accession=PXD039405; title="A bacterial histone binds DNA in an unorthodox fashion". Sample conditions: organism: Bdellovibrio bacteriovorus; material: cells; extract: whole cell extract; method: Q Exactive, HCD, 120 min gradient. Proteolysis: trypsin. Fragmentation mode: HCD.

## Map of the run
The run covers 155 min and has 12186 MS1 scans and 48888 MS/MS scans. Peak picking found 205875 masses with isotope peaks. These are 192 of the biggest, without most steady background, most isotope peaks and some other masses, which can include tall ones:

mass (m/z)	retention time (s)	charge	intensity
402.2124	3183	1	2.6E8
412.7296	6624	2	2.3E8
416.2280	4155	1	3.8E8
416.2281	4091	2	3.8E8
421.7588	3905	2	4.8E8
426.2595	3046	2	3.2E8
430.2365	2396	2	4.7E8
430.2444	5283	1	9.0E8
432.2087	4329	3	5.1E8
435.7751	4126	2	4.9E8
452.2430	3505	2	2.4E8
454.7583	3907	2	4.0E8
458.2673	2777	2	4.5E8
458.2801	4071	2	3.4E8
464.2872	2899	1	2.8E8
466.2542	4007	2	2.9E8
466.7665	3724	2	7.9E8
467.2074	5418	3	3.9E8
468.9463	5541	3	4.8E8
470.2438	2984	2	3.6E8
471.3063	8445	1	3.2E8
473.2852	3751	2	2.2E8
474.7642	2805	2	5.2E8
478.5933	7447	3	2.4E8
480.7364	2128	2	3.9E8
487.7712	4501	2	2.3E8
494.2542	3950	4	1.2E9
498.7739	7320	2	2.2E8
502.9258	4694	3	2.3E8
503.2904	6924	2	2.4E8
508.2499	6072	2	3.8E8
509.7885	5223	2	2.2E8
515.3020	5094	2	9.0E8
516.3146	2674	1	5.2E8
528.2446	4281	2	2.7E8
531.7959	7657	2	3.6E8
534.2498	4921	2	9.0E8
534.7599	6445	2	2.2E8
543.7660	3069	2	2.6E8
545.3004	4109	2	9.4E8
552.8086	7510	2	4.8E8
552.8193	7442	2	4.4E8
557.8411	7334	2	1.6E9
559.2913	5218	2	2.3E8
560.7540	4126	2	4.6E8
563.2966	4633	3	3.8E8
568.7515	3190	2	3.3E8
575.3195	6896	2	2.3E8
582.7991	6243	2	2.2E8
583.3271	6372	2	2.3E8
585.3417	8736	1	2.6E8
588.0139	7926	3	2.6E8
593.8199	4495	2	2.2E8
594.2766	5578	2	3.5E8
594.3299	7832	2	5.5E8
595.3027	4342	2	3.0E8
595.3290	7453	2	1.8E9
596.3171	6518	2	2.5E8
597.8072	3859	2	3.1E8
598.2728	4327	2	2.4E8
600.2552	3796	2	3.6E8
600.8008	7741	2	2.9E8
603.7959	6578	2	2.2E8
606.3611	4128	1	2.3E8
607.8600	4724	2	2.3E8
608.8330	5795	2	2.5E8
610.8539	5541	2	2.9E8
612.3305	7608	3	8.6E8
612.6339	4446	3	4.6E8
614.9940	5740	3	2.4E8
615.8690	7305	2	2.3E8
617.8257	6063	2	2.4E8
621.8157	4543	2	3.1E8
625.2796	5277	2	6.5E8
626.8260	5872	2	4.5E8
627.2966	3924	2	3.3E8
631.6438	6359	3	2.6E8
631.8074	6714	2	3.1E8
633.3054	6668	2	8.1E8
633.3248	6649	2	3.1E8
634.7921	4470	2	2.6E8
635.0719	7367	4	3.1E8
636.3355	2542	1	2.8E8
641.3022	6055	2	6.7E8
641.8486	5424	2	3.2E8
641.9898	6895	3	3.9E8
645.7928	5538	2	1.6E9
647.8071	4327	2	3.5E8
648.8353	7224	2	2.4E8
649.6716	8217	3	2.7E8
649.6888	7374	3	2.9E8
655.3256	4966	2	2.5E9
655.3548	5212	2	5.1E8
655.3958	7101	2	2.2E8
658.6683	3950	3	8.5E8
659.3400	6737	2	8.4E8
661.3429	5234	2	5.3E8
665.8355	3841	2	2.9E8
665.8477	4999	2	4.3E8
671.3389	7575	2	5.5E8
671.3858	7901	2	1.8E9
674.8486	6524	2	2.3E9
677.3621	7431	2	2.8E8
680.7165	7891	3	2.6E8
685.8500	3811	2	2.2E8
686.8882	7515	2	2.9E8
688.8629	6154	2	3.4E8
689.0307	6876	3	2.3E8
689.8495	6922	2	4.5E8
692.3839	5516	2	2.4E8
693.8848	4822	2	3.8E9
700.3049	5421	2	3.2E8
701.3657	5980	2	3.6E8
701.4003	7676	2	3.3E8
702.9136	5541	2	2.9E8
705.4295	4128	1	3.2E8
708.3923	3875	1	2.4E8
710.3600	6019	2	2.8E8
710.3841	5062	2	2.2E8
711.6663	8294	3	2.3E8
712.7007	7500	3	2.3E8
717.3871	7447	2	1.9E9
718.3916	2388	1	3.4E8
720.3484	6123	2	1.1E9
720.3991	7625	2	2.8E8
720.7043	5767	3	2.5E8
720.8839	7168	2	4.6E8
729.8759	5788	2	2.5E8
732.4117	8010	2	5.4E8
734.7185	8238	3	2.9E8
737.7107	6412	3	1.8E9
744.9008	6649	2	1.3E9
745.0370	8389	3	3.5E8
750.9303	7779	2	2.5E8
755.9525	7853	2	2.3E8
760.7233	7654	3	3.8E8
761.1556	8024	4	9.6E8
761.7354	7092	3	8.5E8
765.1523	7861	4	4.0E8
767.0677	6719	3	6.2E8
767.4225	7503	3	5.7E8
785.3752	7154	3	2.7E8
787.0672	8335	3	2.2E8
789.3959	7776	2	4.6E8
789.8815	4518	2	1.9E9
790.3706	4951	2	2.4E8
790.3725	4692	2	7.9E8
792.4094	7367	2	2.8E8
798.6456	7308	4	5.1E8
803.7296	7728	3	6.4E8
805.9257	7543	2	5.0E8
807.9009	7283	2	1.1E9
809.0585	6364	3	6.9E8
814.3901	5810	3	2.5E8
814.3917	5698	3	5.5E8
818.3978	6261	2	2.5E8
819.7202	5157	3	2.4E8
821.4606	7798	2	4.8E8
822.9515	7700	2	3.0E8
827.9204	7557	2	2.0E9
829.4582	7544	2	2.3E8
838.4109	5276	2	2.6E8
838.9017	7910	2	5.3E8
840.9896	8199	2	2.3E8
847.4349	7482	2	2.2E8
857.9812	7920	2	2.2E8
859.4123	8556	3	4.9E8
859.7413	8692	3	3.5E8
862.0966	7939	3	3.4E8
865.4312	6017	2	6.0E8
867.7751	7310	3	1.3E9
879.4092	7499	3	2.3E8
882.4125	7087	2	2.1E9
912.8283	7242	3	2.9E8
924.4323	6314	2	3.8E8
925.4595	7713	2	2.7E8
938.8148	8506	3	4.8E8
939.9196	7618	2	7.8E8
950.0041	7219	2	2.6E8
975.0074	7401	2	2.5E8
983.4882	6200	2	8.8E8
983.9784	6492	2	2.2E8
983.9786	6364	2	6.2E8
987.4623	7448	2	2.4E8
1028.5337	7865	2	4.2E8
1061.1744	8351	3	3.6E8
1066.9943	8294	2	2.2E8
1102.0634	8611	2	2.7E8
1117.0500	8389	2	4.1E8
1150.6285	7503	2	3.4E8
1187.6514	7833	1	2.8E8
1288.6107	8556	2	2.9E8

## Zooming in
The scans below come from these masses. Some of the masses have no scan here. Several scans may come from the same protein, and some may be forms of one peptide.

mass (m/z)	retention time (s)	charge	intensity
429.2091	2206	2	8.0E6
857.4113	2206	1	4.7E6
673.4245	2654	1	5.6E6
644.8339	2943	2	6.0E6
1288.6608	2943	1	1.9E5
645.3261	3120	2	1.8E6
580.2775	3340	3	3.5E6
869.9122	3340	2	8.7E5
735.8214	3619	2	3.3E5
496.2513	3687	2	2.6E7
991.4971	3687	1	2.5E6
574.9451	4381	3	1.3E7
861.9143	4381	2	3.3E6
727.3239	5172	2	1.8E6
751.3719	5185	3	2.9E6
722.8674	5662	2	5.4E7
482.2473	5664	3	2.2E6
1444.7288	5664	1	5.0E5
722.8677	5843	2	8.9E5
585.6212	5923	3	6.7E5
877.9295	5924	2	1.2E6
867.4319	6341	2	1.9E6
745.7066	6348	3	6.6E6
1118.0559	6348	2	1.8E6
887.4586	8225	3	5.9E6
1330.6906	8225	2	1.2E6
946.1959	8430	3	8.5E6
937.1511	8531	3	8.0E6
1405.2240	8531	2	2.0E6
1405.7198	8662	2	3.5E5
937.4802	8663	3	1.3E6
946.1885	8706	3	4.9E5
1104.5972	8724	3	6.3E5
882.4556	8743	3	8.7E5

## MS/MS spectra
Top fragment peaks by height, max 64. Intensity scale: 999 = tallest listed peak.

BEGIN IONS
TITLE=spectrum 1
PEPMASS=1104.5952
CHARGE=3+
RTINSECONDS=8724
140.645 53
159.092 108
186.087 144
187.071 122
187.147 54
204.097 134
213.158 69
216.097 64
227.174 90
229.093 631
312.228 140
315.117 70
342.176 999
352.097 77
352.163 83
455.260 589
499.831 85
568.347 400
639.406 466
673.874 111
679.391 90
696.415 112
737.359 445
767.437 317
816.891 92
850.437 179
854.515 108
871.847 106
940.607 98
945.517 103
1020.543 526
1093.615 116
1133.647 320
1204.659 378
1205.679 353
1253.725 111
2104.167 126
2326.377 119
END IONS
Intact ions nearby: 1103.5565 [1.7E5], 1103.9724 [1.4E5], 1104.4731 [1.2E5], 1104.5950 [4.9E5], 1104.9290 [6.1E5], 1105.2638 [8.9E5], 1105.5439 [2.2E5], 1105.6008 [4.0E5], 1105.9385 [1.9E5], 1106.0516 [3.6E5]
ID: NNILLQAGTSVLAQANSQANVALGLLNK[Carbamidomethyl]SFQG
Posterior probability: 35%
Ions assigned: 186.09 = y(2)-H2O, 187.07 = y(2)-NH3, 204.10 = y(2), 213.16 = internal VL, 216.10 = internal SQ, 227.17 = internal IL, 229.09 = b(2), 342.18 = b(3), 455.26 = b(4), 568.35 = b(5), 696.42 = b(6), 737.36 = y(6), 767.44 = b(7), 850.44 = y(7), 945.52 = y(8)-H2O, 1020.54 = y(9), 1093.62 = b(11)-H2O, 1133.65 = y(10), 1204.66 = y(11)

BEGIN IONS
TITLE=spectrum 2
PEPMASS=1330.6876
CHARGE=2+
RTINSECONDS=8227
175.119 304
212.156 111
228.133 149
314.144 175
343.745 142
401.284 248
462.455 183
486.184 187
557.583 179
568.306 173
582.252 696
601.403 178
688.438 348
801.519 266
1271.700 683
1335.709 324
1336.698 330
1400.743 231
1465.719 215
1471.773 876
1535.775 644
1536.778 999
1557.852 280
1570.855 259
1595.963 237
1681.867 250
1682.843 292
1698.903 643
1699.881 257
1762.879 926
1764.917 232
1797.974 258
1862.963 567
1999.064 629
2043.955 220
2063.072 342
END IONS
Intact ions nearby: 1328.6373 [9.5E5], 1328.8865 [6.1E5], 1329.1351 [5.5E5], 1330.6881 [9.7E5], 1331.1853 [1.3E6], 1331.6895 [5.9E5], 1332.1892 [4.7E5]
ID: NAQDGISLVQVAEGSM[Oxidation]NEISSILIR
Posterior probability: 90%
Ions assigned: 175.12 = y(1), 314.14 = b(3), 401.28 = y(3), 582.25 = b(6)-NH3, 601.40 = y(5), 688.44 = y(6), 801.52 = y(7), 1271.70 = y(12)-CH4SO, 1335.71 = y(12), 1400.74 = y(13)-CH4SO, 1471.77 = y(14)-CH4SO, 1535.78 = y(14), 1536.78 = y(14) isotope, 1698.90 = y(16)-CH4SO, 1762.88 = y(16), 1797.97 = y(17)-CH4SO

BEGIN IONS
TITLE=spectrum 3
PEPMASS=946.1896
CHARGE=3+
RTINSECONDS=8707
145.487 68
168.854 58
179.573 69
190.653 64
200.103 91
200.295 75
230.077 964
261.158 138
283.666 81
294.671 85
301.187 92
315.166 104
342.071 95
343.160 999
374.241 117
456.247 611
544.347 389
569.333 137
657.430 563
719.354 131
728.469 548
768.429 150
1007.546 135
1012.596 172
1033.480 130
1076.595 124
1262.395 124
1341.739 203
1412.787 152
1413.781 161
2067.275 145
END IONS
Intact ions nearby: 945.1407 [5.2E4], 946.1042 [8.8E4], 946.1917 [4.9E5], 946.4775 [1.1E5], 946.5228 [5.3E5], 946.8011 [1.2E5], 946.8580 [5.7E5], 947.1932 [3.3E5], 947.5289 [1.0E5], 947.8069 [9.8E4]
ID: N[Deamidated]NILLQAGTSVLAQANSQANVALGLLNK
Posterior probability: 45%
Close rivals: NN[Deamidated]ILLQAGTSVLAQANSQANVALGLLNK, 40%
Positional isomers that this scan does not fully resolve.
Ions assigned under the best match: 200.10 = internal QA, 230.08 = b(2), 261.16 = y(2), 315.17 = a(3), 343.16 = b(3), 374.24 = y(3), 456.25 = b(4), 544.35 = y(5), 569.33 = b(5), 657.43 = y(6), 728.47 = y(7), 768.43 = b(7), 1341.74 = y(13), 1412.79 = y(14), 1413.78 = y(14) isotope

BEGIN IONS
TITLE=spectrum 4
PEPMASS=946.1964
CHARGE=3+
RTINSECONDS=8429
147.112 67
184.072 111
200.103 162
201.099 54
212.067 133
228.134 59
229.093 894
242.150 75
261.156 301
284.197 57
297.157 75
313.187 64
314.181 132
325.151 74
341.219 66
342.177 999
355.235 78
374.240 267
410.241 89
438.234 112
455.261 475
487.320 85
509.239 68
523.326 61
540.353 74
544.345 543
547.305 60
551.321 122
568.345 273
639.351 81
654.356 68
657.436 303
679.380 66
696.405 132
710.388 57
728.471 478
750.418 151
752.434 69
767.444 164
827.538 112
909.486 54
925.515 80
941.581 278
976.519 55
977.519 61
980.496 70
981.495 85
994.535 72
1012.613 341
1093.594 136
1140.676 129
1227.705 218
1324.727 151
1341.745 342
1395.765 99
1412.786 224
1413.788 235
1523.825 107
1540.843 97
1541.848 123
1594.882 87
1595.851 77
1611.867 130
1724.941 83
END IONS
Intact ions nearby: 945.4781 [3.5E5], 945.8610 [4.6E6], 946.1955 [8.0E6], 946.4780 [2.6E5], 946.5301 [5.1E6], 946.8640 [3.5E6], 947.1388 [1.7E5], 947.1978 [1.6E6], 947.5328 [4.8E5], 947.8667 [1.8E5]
ID: NNILLQAGTSVLAQANSQANVALGLLNK selected as M+1
Posterior probability: 99%
Ions assigned: 147.11 = y(1), 200.10 = internal QA, 201.10 = a(2), 212.07 = b(2)-NH3, 228.13 = internal NI, 229.09 = b(2), 242.15 = internal LQ, 261.16 = y(2), 284.20 = internal VLA, 313.19 = internal LQA, 314.18 = a(3), 325.15 = b(3)-NH3, 341.22 = internal NIL, 342.18 = b(3), 355.24 = internal LLQ, 374.24 = y(3), 438.23 = b(4)-NH3, 455.26 = b(4), 487.32 = y(4), 540.35 = a(5), 544.35 = y(5), 551.32 = b(5)-NH3, 568.35 = b(5), 657.44 = y(6), 679.38 = b(6)-NH3, 696.41 = b(6), 728.47 = y(7), 750.42 = b(7)-NH3, 767.44 = b(7), 827.54 = y(8), 925.52 = b(9), 941.58 = y(9), 994.54 = b(10)-H2O, 1012.61 = y(10), 1093.59 = b(11)-H2O, 1140.68 = y(11), 1227.71 = y(12), 1324.73 = y(13)-NH3, 1341.75 = y(13), 1395.77 = y(14)-NH3, 1412.79 = y(14), 1413.79 = y(14) isotope, 1523.83 = y(15)-NH3, 1540.84 = y(15), 1541.85 = y(15) isotope, 1611.87 = y(16)

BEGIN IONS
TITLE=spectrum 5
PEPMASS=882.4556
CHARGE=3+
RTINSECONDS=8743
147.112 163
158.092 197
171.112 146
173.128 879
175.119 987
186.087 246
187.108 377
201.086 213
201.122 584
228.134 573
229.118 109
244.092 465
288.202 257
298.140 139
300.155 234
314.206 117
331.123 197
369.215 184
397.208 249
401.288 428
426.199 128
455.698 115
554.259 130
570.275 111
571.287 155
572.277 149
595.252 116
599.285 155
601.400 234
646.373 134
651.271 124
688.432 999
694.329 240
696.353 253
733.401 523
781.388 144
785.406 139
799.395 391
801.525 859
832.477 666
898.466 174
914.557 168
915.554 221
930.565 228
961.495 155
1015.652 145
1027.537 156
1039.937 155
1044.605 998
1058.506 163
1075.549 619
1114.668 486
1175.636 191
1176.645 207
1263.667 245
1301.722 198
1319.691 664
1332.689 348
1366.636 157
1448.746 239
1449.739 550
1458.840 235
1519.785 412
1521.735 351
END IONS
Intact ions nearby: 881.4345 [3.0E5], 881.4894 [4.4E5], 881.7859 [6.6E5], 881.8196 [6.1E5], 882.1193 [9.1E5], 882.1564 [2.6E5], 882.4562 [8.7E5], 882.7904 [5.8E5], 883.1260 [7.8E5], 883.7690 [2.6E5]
ID: NAQDGISLVQVAEGSMNEISSILIR selected as M+1
Posterior probability: 75%
Close rivals: NAQDGISLVQ[Deamidated]VAEGSMNEISSILIR, 20%
The extra dalton could be deamidation or an isotope peak.
Ions assigned under the best match: 158.09 = a(2), 175.12 = y(1), 186.09 = b(2), 288.20 = y(2), 300.16 = internal VAE, 314.21 = internal ISL, 401.29 = y(3), 571.29 = a(6), 599.29 = b(6), 601.40 = y(5), 688.43 = y(6), 781.39 = b(8)-H2O, 799.40 = b(8), 801.53 = y(7), 898.47 = b(9), 930.57 = y(8), 1044.61 = y(9), 1175.64 = y(10), 1176.65 = y(10) isotope, 1319.69 = y(12), 1448.75 = y(13), 1449.74 = y(13) isotope, 1519.79 = y(14)

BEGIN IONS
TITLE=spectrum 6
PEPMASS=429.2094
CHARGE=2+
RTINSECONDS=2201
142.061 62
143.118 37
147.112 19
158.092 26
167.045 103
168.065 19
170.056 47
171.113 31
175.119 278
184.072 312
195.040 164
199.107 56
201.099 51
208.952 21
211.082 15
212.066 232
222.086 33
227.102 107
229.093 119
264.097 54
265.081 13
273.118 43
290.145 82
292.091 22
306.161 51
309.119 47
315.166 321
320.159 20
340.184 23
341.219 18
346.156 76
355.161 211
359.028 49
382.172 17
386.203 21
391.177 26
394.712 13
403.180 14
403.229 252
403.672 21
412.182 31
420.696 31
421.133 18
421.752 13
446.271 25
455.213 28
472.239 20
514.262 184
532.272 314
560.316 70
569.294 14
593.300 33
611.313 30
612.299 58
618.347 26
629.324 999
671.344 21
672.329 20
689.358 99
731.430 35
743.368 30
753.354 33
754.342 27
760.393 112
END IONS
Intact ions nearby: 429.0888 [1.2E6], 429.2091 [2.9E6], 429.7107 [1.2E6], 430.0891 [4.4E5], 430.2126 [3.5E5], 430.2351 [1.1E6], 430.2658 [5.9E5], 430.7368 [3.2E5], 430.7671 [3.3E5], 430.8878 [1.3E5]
ID: NNPEIDR
Posterior probability: 99%
Ions assigned: 158.09 = y(1)-NH3, 175.12 = y(1), 199.11 = internal PE-CO, 201.10 = a(2), 211.08 = b(2)-H2O, 212.07 = b(2)-NH3, 227.10 = internal PE, 229.09 = b(2), 273.12 = y(2)-NH3, 290.15 = y(2), 306.16 = y(5)-H2O++, 309.12 = b(3)-NH3, 315.17 = y(5)++, 340.18 = internal PEI, 386.20 = y(3)-NH3, 403.23 = y(3), 420.70 = parent-NH3++, 455.21 = internal PEID, 514.26 = y(4)-H2O, 532.27 = y(4), 611.31 = y(5)-H2O, 612.30 = y(5)-NH3, 629.32 = y(5), 743.37 = y(6)

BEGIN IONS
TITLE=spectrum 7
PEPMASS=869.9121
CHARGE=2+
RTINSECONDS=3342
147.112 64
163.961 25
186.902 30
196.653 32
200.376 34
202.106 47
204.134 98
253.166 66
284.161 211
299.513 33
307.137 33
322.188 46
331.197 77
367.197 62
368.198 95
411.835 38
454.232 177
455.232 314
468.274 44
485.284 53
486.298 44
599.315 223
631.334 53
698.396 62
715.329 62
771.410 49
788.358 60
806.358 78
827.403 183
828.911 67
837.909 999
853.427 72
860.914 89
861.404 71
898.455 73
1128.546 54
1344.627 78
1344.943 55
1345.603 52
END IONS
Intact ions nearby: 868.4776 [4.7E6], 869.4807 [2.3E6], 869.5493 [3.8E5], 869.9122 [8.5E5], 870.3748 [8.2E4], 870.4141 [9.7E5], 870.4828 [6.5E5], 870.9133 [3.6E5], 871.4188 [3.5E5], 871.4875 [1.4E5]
ID: IRDVDVAEETSEM[Oxidation]TK
Posterior probability: 90%
Ions assigned: 147.11 = y(1), 253.17 = b(2)-NH3, 331.20 = y(3)-CH4SO, 368.20 = b(3)-NH3, 599.32 = b(5), 698.40 = b(6), 788.36 = b(14)-NH3++, 837.91 = parent-CH4SO++, 860.91 = parent-H2O++, 861.40 = parent-NH3++, 898.46 = b(8), 1128.55 = b(10), 1344.63 = b(12)

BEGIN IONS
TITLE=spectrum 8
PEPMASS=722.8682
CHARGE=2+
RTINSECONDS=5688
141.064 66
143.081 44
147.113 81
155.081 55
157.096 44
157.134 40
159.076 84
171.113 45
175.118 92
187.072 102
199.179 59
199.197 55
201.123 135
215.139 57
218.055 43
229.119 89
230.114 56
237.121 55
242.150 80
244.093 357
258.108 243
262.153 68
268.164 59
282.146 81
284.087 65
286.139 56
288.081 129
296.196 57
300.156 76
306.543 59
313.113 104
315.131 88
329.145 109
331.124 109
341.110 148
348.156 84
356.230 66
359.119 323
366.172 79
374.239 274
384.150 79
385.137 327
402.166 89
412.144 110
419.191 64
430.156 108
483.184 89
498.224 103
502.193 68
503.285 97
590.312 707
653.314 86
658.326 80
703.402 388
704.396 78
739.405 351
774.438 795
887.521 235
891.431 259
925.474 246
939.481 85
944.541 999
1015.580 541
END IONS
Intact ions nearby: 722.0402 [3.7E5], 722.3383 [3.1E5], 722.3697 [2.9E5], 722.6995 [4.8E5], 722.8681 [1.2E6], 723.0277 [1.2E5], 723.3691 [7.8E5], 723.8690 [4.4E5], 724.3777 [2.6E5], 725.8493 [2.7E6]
ID: AGDDAAGLAISENLK
Posterior probability: 99%
Ions assigned: 143.08 = internal AA, 147.11 = y(1), 159.08 = internal DA-CO, 171.11 = internal GL, 187.07 = internal DA, 201.12 = internal IS, 242.15 = internal AGL, 244.09 = b(3), 258.11 = internal DAA, 288.08 = internal GDD, 315.13 = internal DAAG, 331.12 = a(4), 341.11 = b(4)-H2O, 356.23 = y(3)-H2O, 359.12 = b(4), 374.24 = y(3), 412.14 = b(5)-H2O, 430.16 = b(5), 483.18 = b(6)-H2O, 503.29 = y(4), 590.31 = y(5), 703.40 = y(6), 774.44 = y(7), 887.52 = y(8), 944.54 = y(9), 1015.58 = y(10)

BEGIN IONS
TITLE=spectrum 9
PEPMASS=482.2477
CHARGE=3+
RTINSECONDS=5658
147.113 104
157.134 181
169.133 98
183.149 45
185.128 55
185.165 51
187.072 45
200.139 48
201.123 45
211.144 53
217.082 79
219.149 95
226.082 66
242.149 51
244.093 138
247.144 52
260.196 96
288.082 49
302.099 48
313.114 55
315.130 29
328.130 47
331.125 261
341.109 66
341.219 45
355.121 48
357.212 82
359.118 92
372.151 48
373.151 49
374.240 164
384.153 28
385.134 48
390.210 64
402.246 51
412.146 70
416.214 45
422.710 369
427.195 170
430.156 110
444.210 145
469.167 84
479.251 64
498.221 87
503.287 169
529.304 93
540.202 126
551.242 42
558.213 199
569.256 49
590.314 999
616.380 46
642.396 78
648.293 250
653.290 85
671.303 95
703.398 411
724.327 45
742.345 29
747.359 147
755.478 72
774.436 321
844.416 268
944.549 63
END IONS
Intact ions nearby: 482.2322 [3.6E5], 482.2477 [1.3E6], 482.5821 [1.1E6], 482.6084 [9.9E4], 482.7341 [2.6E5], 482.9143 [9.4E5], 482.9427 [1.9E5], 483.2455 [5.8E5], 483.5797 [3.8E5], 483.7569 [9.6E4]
Same neutral mass as scan 8, at another charge. Shared peaks include that scan's b(5), y(1), y(3), y(4), y(5), y(6), y(7) and y(9).
ID: AGDDAAGLAISENLK
Posterior probability: 99%
Ions assigned: 147.11 = y(1), 157.13 = internal LA-CO, 185.13 = internal LA, 187.07 = internal DA, 201.12 = internal IS, 217.08 = internal SE, 226.08 = b(3)-H2O, 242.15 = internal AGL, 244.09 = b(3), 260.20 = y(2), 288.08 = internal GDD, 302.10 = internal DDA, 315.13 = internal DAAG, 331.13 = a(4), 341.11 = b(4)-H2O, 357.21 = y(3)-NH3, 359.12 = b(4), 374.24 = y(3), 412.15 = b(5)-H2O, 430.16 = b(5), 444.21 = internal ISEN, 503.29 = y(4), 540.20 = b(7)-H2O, 558.21 = b(7), 590.31 = y(5), 653.29 = b(8)-H2O, 671.30 = b(8), 703.40 = y(6), 724.33 = b(9)-H2O, 742.35 = b(9), 774.44 = y(7), 944.55 = y(9)

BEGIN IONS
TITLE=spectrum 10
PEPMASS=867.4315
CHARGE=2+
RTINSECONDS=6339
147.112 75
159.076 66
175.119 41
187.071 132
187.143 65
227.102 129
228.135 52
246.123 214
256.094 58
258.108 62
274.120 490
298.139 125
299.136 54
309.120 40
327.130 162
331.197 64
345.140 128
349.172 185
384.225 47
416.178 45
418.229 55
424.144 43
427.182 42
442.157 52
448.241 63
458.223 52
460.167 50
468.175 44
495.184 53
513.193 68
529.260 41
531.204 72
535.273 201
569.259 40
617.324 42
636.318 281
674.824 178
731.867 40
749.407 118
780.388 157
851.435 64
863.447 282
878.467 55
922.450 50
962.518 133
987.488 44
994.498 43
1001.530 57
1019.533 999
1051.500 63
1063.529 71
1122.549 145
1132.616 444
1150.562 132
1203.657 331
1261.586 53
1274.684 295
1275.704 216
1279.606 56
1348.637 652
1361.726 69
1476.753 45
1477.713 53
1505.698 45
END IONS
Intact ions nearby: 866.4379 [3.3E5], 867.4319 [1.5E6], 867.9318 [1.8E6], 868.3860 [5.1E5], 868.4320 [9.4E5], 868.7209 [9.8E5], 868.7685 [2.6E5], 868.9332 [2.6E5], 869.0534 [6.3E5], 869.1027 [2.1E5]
ID: ADAN[Deamidated]SAALGVNLTSVSDK
Posterior probability: 99%
Ions assigned: 147.11 = y(1), 159.08 = a(2), 187.07 = b(2), 228.14 = internal NL, 258.11 = b(3), 345.14 = internal AN[Deamidated]SA, 349.17 = y(3), 384.23 = internal LGVN, 442.16 = b(5)-H2O, 448.24 = y(4), 460.17 = b(5), 513.19 = b(6)-H2O, 531.20 = b(6), 535.27 = y(5), 636.32 = y(6), 749.41 = y(7), 863.45 = y(8), 962.52 = y(9), 1001.53 = y(10)-H2O, 1019.53 = y(10), 1132.62 = y(11), 1203.66 = y(12), 1274.68 = y(13), 1361.73 = y(14), 1476.75 = y(15)

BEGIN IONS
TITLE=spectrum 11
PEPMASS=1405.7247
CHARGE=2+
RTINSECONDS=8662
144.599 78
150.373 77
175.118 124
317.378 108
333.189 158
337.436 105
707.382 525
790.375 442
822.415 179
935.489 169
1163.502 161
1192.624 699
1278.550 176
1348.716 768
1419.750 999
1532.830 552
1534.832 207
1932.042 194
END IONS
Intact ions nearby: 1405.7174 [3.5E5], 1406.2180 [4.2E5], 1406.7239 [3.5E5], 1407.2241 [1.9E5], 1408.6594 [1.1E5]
ID: ISEGTEFNGTQLLAGVGSILDFQVGTR selected as M+1
Posterior probability: 85%
Ions assigned: 175.12 = y(1), 333.19 = y(3), 707.38 = y(6), 822.42 = y(7), 935.49 = y(8), 1192.62 = y(11), 1348.72 = y(13), 1419.75 = y(14), 1532.83 = y(15), 1932.04 = y(19)

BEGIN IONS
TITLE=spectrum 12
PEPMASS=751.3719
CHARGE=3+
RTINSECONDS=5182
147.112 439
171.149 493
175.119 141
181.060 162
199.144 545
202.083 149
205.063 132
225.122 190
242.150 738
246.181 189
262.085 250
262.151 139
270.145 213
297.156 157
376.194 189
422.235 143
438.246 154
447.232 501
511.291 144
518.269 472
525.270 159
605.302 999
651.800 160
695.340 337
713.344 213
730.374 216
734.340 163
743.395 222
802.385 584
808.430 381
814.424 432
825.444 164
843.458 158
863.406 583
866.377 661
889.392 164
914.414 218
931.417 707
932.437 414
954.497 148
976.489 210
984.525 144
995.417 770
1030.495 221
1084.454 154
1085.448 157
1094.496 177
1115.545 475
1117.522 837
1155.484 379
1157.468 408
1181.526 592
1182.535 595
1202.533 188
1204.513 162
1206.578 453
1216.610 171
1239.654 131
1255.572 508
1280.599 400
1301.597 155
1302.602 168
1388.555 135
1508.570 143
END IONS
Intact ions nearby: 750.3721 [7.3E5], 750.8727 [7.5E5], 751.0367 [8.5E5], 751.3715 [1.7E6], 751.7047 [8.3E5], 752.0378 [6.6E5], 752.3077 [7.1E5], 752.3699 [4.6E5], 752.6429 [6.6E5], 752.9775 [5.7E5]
ID: LQSTVSNIQVSVENM[Oxidation]SAANSR selected as M+1
Posterior probability: 99%
Ions assigned: 175.12 = y(1), 225.12 = b(2)-NH3, 242.15 = b(2), 262.15 = y(2), 376.19 = y(3), 447.23 = y(4), 511.29 = b(5)-H2O, 518.27 = y(5), 605.30 = y(6), 713.34 = b(7)-NH3, 730.37 = b(7), 802.39 = y(8)-CH4SO, 825.44 = b(8)-H2O, 843.46 = b(8), 866.38 = y(8), 954.50 = b(9)-NH3, 995.42 = y(9), 1030.50 = y(10)-CH4SO, 1094.50 = y(10), 1117.52 = y(11)-CH4SO, 1181.53 = y(11), 1182.54 = y(11) isotope, 1239.65 = b(12)-NH3, 1280.60 = y(12)

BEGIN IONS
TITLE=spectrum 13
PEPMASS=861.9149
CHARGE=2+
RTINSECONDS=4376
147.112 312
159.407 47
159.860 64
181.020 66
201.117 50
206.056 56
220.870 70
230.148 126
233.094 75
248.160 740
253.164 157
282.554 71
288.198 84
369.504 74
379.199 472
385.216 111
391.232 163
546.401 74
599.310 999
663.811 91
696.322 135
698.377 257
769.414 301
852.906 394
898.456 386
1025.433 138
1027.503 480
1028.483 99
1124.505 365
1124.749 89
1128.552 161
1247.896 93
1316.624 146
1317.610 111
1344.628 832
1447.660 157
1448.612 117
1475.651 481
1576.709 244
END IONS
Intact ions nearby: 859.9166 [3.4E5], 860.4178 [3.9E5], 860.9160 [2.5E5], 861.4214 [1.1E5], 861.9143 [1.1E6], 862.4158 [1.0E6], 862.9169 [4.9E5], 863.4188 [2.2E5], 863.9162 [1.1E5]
Compared with scan 7, this peptide measures about 15.99 Da lighter. Shared peaks include scan 7's b(5), b(8), b(10), b(12) and y(1).
ID: IRDVDVAEETSEMTK
Posterior probability: 99%
Ions assigned: 147.11 = y(1), 230.15 = y(2)-H2O, 233.09 = internal MT, 248.16 = y(2), 253.16 = b(2)-NH3, 379.20 = y(3), 385.22 = b(3), 599.31 = b(5), 663.81 = b(12)-H2O++, 696.32 = y(6), 698.38 = b(6), 769.41 = b(7), 852.91 = parent-H2O++, 898.46 = b(8), 1025.43 = y(9), 1027.50 = b(9), 1124.51 = y(10), 1128.55 = b(10), 1316.62 = a(12), 1344.63 = b(12), 1447.66 = a(13), 1475.65 = b(13), 1576.71 = b(14)

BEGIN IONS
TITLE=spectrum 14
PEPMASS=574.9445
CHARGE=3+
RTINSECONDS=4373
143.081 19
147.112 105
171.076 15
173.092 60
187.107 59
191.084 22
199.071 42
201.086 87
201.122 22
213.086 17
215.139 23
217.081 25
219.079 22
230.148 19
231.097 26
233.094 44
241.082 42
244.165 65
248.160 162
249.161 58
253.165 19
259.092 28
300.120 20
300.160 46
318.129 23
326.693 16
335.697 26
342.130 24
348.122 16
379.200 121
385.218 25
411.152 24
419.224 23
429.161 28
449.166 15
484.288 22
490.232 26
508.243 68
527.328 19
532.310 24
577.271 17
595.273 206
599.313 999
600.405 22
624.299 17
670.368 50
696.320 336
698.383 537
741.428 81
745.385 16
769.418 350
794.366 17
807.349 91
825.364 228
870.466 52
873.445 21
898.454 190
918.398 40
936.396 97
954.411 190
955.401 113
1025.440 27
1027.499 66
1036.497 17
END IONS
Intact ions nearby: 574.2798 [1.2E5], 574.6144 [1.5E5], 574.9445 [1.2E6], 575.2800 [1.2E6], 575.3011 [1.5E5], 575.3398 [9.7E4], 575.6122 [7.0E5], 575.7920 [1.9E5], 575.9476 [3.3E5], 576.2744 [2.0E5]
The same neutral mass as scan 13, at another charge and at about the same time. Shared peaks include scan 13's b(7), b(8), b(9), y(1), y(2), y(3), y(6) and y(9).
ID: IRDVDVAEETSEMTK
Posterior probability: 99%
Ions assigned: 147.11 = y(1), 173.09 = internal AE-CO, 199.07 = internal SE-H2O, 201.09 = internal AE, 213.09 = internal ET-H2O, 217.08 = internal SE, 230.15 = y(2)-H2O, 231.10 = internal ET, 233.09 = internal MT, 241.08 = internal EE-H2O, 248.16 = y(2), 253.17 = b(2)-NH3, 259.09 = internal EE, 300.12 = internal ETS-H2O, 300.16 = b(5)++, 318.13 = internal ETS, 348.12 = internal SEM, 379.20 = y(3), 385.22 = b(3), 449.17 = internal TSEM, 484.29 = b(4), 490.23 = y(4)-H2O, 508.24 = y(4), 595.27 = y(5), 599.31 = b(5), 696.32 = y(6), 698.38 = b(6), 741.43 = a(7), 769.42 = b(7), 807.35 = y(7)-H2O, 825.36 = y(7), 870.47 = a(8), 898.45 = b(8), 936.40 = y(8)-H2O, 954.41 = y(8), 1025.44 = y(9), 1027.50 = b(9)

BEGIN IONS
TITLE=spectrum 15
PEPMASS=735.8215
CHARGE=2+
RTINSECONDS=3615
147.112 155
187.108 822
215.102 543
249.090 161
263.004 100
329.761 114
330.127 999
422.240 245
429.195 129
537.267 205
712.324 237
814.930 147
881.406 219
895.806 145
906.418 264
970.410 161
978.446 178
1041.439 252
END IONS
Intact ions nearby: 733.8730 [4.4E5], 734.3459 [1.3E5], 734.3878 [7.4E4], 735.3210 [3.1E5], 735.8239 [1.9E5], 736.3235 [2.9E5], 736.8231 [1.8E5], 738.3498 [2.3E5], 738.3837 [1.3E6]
ID: DVDVAEETSEM[Oxidation]TK selected as M+1
Posterior probability: 99%
Ions assigned: 147.11 = y(1), 187.11 = a(2), 215.10 = b(2), 249.09 = internal M[Oxidation]T, 330.13 = b(3), 429.20 = b(4), 712.32 = y(6), 970.41 = y(8), 1041.44 = y(9)

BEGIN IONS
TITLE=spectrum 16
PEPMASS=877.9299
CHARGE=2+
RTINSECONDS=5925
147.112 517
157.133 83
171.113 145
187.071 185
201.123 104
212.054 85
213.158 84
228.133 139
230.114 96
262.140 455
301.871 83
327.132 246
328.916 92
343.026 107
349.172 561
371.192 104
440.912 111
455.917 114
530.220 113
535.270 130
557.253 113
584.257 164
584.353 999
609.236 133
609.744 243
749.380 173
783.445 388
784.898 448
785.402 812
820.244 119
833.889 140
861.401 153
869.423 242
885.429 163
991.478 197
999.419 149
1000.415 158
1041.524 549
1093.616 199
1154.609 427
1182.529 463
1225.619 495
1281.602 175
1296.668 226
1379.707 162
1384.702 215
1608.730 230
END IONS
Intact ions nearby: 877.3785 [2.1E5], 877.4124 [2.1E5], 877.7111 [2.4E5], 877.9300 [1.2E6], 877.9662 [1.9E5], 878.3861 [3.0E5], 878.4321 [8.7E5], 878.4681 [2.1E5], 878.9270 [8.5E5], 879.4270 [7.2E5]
ID: ADANSAALGVNLTSVSDK with a sodium ion in place of a proton (+21.982 Da); the site is not settled
Posterior probability: 90%
Ions assigned: 147.11 = y(1), 187.07 = b(2), 230.11 = a(3), 530.22 = b(6), 557.25 = y(5), 749.38 = y(15)++, 784.90 = y(16)++, 785.40 = y(16)++ isotope, 833.89 = y(17)-NH3++, 869.42 = parent-NH3++, 885.43 = y(8), 1041.52 = y(10), 1154.61 = y(11), 1296.67 = y(13), 1384.70 = b(15), 1608.73 = b(17)

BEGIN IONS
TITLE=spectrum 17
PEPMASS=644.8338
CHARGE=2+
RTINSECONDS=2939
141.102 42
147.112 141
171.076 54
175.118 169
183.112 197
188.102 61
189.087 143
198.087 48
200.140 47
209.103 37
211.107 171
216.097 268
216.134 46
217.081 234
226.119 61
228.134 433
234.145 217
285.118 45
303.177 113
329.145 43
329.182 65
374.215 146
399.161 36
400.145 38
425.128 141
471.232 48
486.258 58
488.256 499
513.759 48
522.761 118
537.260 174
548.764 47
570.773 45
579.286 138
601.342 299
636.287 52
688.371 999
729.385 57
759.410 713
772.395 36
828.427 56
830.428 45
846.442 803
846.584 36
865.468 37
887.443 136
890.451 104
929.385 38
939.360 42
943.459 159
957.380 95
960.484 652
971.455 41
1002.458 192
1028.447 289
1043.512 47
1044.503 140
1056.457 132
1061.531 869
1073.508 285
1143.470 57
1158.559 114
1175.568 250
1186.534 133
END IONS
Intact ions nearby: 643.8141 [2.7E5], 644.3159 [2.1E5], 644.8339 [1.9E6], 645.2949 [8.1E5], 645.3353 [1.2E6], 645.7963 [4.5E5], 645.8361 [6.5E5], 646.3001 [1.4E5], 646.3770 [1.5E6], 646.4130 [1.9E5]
ID: INTNSASLNAQR
Posterior probability: 99%
Ions assigned: 175.12 = y(1), 188.10 = internal NT-CO, 198.09 = internal NT-H2O, 200.14 = a(2), 211.11 = b(2)-NH3, 216.10 = internal NT, 228.13 = b(2), 303.18 = y(2), 329.18 = b(3), 374.22 = y(3), 471.23 = y(4)-NH3, 488.26 = y(4), 522.76 = y(10)-NH3++, 579.29 = y(11)-H2O++, 601.34 = y(5), 688.37 = y(6), 759.41 = y(7), 828.43 = y(8)-H2O, 846.44 = y(8), 943.46 = y(9)-NH3, 960.48 = y(9), 1043.51 = y(10)-H2O, 1044.50 = y(10)-NH3, 1061.53 = y(10), 1175.57 = y(11)

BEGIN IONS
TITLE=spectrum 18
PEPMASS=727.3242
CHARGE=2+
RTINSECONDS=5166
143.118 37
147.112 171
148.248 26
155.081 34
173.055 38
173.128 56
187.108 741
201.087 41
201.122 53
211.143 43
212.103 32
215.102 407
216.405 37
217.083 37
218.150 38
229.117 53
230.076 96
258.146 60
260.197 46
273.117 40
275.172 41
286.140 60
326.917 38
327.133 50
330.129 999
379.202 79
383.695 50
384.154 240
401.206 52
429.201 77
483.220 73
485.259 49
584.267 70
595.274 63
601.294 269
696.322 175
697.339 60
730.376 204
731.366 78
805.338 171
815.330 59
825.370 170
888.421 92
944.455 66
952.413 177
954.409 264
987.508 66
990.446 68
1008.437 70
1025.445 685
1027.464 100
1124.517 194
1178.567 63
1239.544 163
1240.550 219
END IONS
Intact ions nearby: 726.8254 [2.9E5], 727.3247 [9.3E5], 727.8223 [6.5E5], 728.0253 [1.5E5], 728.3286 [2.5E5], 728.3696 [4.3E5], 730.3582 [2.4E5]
Against scan 14, the neutral mass is about 269.18 Da lighter. Shared peaks include scan 14's y(1), y(3), y(5), y(6), y(7), y(8) and y(9). Shifted by that mass: scan 14's b(5) to 330.13 (b(3) here), b(6) to 429.20 (b(4) here).
ID: DVDVAEETSEMTK
Posterior probability: 99%
Ions assigned: 147.11 = y(1), 187.11 = a(2), 201.09 = internal AE, 215.10 = b(2), 217.08 = internal SE, 286.14 = internal DVA, 330.13 = b(3), 379.20 = y(3), 401.21 = a(4), 429.20 = b(4), 595.27 = y(5), 696.32 = y(6), 825.37 = y(7), 954.41 = y(8), 1025.45 = y(9), 1124.52 = y(10), 1239.54 = y(11), 1240.55 = y(11) isotope

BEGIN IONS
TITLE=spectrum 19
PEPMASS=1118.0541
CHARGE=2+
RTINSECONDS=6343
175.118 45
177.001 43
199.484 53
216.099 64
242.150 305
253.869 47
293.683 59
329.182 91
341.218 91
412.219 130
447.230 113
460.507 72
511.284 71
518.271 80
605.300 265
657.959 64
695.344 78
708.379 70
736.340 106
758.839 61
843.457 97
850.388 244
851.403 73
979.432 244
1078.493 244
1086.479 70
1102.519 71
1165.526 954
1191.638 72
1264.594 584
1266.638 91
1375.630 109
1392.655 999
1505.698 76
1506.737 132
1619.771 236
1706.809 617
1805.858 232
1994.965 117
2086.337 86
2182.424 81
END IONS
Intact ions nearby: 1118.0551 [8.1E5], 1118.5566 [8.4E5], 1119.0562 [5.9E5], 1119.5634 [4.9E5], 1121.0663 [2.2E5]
ID: LQSTVSNIQVSVENMSAANSR
Posterior probability: 99%
Ions assigned: 175.12 = y(1), 216.10 = internal QS, 242.15 = b(2), 329.18 = b(3), 341.22 = internal IQV, 412.22 = b(4)-H2O, 447.23 = y(4), 511.28 = b(5)-H2O, 518.27 = y(5), 605.30 = y(6), 736.34 = y(7), 843.46 = b(8), 850.39 = y(8), 979.43 = y(9), 1078.49 = y(10), 1165.53 = y(11), 1264.59 = y(12), 1375.63 = y(13)-NH3, 1392.66 = y(13), 1619.77 = y(15), 1706.81 = y(16)

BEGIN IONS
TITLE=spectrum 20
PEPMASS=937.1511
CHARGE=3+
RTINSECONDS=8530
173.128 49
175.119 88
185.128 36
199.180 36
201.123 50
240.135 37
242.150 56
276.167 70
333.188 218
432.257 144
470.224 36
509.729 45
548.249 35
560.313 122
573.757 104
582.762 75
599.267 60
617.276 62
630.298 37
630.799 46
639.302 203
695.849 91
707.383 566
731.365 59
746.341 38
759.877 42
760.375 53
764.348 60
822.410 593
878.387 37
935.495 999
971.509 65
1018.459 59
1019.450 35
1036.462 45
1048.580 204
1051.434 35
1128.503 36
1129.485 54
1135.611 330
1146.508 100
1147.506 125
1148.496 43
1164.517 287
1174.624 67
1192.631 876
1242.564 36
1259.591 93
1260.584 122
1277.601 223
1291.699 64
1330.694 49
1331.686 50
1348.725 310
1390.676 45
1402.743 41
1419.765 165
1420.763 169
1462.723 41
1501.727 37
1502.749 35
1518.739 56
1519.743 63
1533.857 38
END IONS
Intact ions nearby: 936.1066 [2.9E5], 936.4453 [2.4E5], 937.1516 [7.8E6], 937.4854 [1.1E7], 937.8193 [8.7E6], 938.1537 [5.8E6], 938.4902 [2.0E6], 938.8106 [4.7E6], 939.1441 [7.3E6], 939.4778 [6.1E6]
ID: ISEGTEFNGTQLLAGVGSILDFQVGTR
Posterior probability: 99%
Ions assigned: 173.13 = a(2), 175.12 = y(1), 185.13 = internal LA, 201.12 = b(2), 242.15 = internal QL, 276.17 = y(2), 333.19 = y(3), 432.26 = y(4), 470.22 = b(5)-H2O, 560.31 = y(5), 599.27 = b(6)-H2O, 617.28 = b(6), 707.38 = y(6), 746.34 = b(7)-H2O, 764.35 = b(7), 822.41 = y(7), 878.39 = b(8), 935.50 = y(8), 1036.46 = b(10), 1048.58 = y(9), 1135.61 = y(10), 1146.51 = b(11)-H2O, 1147.51 = b(11)-H2O isotope, 1164.52 = b(11), 1174.62 = y(11)-H2O, 1192.63 = y(11), 1259.59 = b(12)-H2O, 1260.58 = b(12)-NH3, 1277.60 = b(12), 1291.70 = y(12), 1331.69 = y(13)-NH3, 1348.73 = y(13), 1390.68 = b(13), 1402.74 = y(14)-NH3, 1419.77 = y(14), 1420.76 = y(14) isotope, 1501.73 = b(15)-NH3, 1518.74 = b(15), 1519.74 = b(15) isotope

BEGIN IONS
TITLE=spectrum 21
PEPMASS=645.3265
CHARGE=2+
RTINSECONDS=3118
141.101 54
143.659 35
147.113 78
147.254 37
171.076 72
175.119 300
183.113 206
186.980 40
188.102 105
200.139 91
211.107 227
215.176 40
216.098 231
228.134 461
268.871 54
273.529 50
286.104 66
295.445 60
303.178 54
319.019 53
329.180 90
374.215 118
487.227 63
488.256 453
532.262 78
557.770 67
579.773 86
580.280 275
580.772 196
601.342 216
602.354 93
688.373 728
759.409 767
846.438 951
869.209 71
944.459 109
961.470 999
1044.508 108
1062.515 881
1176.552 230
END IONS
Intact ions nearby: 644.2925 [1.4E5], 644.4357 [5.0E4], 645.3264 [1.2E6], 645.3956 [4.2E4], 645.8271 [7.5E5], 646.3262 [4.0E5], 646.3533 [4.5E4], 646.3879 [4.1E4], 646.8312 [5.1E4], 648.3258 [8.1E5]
Compared with scan 17, the neutral mass is about 0.99 Da heavier. Recurring here: scan 17's y(1), y(2), y(3), y(4), y(5), y(6), y(7) and y(8). Moved by the same mass: that scan's y(9) to 961.47, y(10) to 1062.52, y(11) to 1176.55.
ID: INTN[Deamidated]SASLNAQR
Posterior probability: 99%
Ions assigned: 175.12 = y(1), 188.10 = internal NT-CO, 200.14 = a(2), 211.11 = b(2)-NH3, 216.10 = internal NT, 228.13 = b(2), 303.18 = y(2), 329.18 = b(3), 374.22 = y(3), 488.26 = y(4), 579.77 = y(11)-H2O++, 601.34 = y(5), 688.37 = y(6), 759.41 = y(7), 846.44 = y(8), 961.47 = y(9), 1044.51 = y(10)-H2O, 1062.52 = y(10), 1176.55 = y(11)

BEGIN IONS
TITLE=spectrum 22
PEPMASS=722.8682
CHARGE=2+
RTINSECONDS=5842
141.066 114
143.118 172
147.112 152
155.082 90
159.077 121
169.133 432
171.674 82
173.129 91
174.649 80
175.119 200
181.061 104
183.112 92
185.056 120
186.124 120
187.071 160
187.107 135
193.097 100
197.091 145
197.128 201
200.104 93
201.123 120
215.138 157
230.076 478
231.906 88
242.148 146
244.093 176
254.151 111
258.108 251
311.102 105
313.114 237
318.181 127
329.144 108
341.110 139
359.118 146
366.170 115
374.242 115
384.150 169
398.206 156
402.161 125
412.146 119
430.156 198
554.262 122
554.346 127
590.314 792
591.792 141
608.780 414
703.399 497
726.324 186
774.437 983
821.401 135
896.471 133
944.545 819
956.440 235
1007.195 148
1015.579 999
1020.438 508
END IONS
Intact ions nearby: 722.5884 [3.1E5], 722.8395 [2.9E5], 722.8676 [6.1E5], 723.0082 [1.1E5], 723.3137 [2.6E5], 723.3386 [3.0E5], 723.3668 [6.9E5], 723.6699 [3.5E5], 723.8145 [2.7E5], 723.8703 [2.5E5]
Same precursor as scan 8, but 3 min later. Shared peaks include scan 8's b(5), y(1), y(3), y(5), y(6), y(7), y(9) and y(10).
ID: AGDDAAGLAISENLK
Posterior probability: 99%
Ions assigned: 147.11 = y(1), 159.08 = internal DA-CO, 173.13 = internal IS-CO, 183.11 = internal IS-H2O, 187.07 = internal DA, 200.10 = internal AAG, 201.12 = internal IS, 242.15 = internal AGL, 244.09 = b(3), 258.11 = internal DAA, 341.11 = b(4)-H2O, 359.12 = b(4), 374.24 = y(3), 402.16 = a(5), 412.15 = b(5)-H2O, 430.16 = b(5), 590.31 = y(5), 703.40 = y(6), 774.44 = y(7), 944.55 = y(9), 1015.58 = y(10)

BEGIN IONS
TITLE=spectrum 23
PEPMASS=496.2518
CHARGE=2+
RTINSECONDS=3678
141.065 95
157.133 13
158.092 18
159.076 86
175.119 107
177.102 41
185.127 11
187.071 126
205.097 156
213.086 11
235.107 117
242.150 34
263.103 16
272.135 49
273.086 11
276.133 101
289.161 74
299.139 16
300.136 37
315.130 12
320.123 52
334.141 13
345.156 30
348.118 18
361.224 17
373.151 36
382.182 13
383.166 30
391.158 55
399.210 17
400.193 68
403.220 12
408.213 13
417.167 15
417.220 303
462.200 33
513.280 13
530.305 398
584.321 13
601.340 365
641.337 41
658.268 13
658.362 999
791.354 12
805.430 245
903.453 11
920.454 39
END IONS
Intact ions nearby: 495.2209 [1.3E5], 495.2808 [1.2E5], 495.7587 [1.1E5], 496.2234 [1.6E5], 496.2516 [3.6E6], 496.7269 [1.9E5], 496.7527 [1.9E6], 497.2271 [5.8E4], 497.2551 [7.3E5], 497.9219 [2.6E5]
ID: ADFGAIQNR
Posterior probability: 99%
Ions assigned: 157.13 = internal AI-CO, 158.09 = y(1)-NH3, 159.08 = a(2), 175.12 = y(1), 177.10 = internal FG-CO, 185.13 = internal AI, 187.07 = b(2), 205.10 = internal FG, 235.11 = internal DF-CO, 242.15 = internal IQ, 263.10 = internal DF, 272.14 = y(2)-NH3, 276.13 = internal FGA, 289.16 = y(2), 320.12 = internal DFG, 334.14 = b(3), 373.15 = b(4)-H2O, 391.16 = b(4), 399.21 = y(3)-H2O, 400.19 = y(3)-NH3, 403.22 = y(7)++, 417.22 = y(3), 462.20 = b(5), 513.28 = y(4)-NH3, 530.31 = y(4), 601.34 = y(5), 641.34 = y(6)-NH3, 658.36 = y(6), 805.43 = y(7), 920.45 = y(8)

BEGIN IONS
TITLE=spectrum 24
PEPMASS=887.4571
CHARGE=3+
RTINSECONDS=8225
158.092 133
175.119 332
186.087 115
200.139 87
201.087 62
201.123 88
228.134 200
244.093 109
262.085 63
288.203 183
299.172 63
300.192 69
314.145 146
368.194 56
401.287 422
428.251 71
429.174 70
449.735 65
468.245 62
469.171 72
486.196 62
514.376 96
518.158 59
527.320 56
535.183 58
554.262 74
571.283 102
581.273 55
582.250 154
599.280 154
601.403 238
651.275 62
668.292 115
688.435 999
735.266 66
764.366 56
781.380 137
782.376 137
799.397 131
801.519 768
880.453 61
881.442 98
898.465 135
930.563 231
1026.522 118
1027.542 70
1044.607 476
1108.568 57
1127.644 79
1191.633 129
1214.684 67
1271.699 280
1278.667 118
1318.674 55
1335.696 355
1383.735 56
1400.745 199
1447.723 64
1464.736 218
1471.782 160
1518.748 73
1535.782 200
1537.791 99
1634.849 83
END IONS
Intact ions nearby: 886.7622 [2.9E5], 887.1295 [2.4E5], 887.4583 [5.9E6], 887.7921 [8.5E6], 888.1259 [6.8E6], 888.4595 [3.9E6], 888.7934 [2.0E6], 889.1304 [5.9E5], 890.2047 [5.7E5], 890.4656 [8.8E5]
The same neutral mass as scan 2, in a different charge state and at about the same time. Shared peaks include scan 2's b(3), y(1), y(3), y(5), y(6), y(7), y(12) and y(14).
ID: NAQDGISLVQVAEGSM[Oxidation]NEISSILIR
Posterior probability: 99%
Ions assigned: 158.09 = a(2), 175.12 = y(1), 186.09 = b(2), 200.14 = internal VQ-CO, 201.09 = internal AE, 201.12 = internal IS, 228.13 = internal VQ, 244.09 = internal QD, 262.09 = internal M[Oxidation]N, 288.20 = y(2), 299.17 = internal QVA, 300.19 = internal SLV, 314.15 = b(3), 401.29 = y(3), 428.25 = internal SLVQ, 429.17 = b(4), 469.17 = b(5)-NH3, 486.20 = b(5), 514.38 = y(4), 571.28 = a(6), 581.27 = b(6)-H2O, 582.25 = b(6)-NH3, 599.28 = b(6), 601.40 = y(5), 688.44 = y(6), 781.38 = b(8)-H2O, 782.38 = b(8)-NH3, 799.40 = b(8), 801.52 = y(7), 880.45 = b(9)-H2O, 898.47 = b(9), 930.56 = y(8), 1026.52 = b(10), 1044.61 = y(9), 1108.57 = b(11)-NH3, 1127.64 = y(10)-CH4SO, 1191.63 = y(10), 1271.70 = y(12)-CH4SO, 1278.67 = y(11), 1318.67 = y(12)-NH3, 1335.70 = y(12), 1400.75 = y(13)-CH4SO, 1447.72 = y(13)-NH3, 1464.74 = y(13), 1471.78 = y(14)-CH4SO, 1518.75 = y(14)-NH3, 1535.78 = y(14), 1634.85 = y(15)

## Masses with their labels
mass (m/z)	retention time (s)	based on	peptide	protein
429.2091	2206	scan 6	NNPEIDR	flaA
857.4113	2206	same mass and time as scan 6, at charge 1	NNPEIDR	flaA
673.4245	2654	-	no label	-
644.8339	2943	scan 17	INTNSASLNAQR	flaA
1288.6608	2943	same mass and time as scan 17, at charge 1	INTNSASLNAQR	flaA
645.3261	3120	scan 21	INTN[Deamidated]SASLNAQR	flaA
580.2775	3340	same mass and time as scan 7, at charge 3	IRDVDVAEETSEM[Oxidation]TK	flaA
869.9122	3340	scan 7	IRDVDVAEETSEM[Oxidation]TK	flaA
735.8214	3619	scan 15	DVDVAEETSEM[Oxidation]TK selected as M+1	flaA
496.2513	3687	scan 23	ADFGAIQNR	flaA
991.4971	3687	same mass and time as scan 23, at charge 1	ADFGAIQNR	flaA
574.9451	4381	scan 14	IRDVDVAEETSEMTK	flaA
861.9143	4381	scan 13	IRDVDVAEETSEMTK	flaA
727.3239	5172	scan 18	DVDVAEETSEMTK	flaA
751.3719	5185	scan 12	LQSTVSNIQVSVENM[Oxidation]SAANSR selected as M+1	flaA
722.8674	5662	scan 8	AGDDAAGLAISENLK	flaA
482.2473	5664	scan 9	AGDDAAGLAISENLK	flaA
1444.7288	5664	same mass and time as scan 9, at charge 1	AGDDAAGLAISENLK	flaA
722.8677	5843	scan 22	AGDDAAGLAISENLK	flaA
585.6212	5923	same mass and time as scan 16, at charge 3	ADANSAALGVNLTSVSDK with a sodium ion in place of a proton (+21.982 Da); the site is not settled	flaA
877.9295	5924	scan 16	ADANSAALGVNLTSVSDK, carrying a sodium ion in place of a proton (+21.982 Da) at an undetermined site	flaA
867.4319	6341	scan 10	ADAN[Deamidated]SAALGVNLTSVSDK	flaA
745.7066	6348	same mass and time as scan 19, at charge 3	LQSTVSNIQVSVENMSAANSR	flaA
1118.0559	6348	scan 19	LQSTVSNIQVSVENMSAANSR	flaA
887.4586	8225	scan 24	NAQDGISLVQVAEGSM[Oxidation]NEISSILIR	flaA
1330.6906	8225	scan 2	NAQDGISLVQVAEGSM[Oxidation]NEISSILIR	flaA
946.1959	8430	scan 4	NNILLQAGTSVLAQANSQANVALGLLNK selected as M+1	flaA
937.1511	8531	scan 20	ISEGTEFNGTQLLAGVGSILDFQVGTR	flaA
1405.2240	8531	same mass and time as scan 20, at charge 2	ISEGTEFNGTQLLAGVGSILDFQVGTR	flaA
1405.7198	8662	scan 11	ISEGTEFNGTQLLAGVGSILDFQVGTR selected as M+1	flaA
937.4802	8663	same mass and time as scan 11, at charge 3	ISEGTEFNGTQLLAGVGSILDFQVGTR selected as M+1	flaA
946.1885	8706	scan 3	N[Deamidated]NILLQAGTSVLAQANSQANVALGLLNK (site uncertain)	flaA
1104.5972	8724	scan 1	NNILLQAGTSVLAQANSQANVALGLLNK[Carbamidomethyl]SFQG (only a guess)	flaA, if the peptide is right
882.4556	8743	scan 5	NAQDGISLVQVAEGSMNEISSILIR selected as M+1 (uncertain)	flaA

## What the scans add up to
- Scans 2, 3, 4, 5, 6, 7, 8, 9, 10, 11, 12, 13, 14, 15, 16, 17, 18, 19, 20, 21, 22, 23 and 24: 11 peptides of Flagellin (flaA, Q6MQQ2). These scans cover residues 5-16, 41-55, 67-91, 126-159, 167-184 and 206-278 of its 282 residues. Scan 1 may belong here too.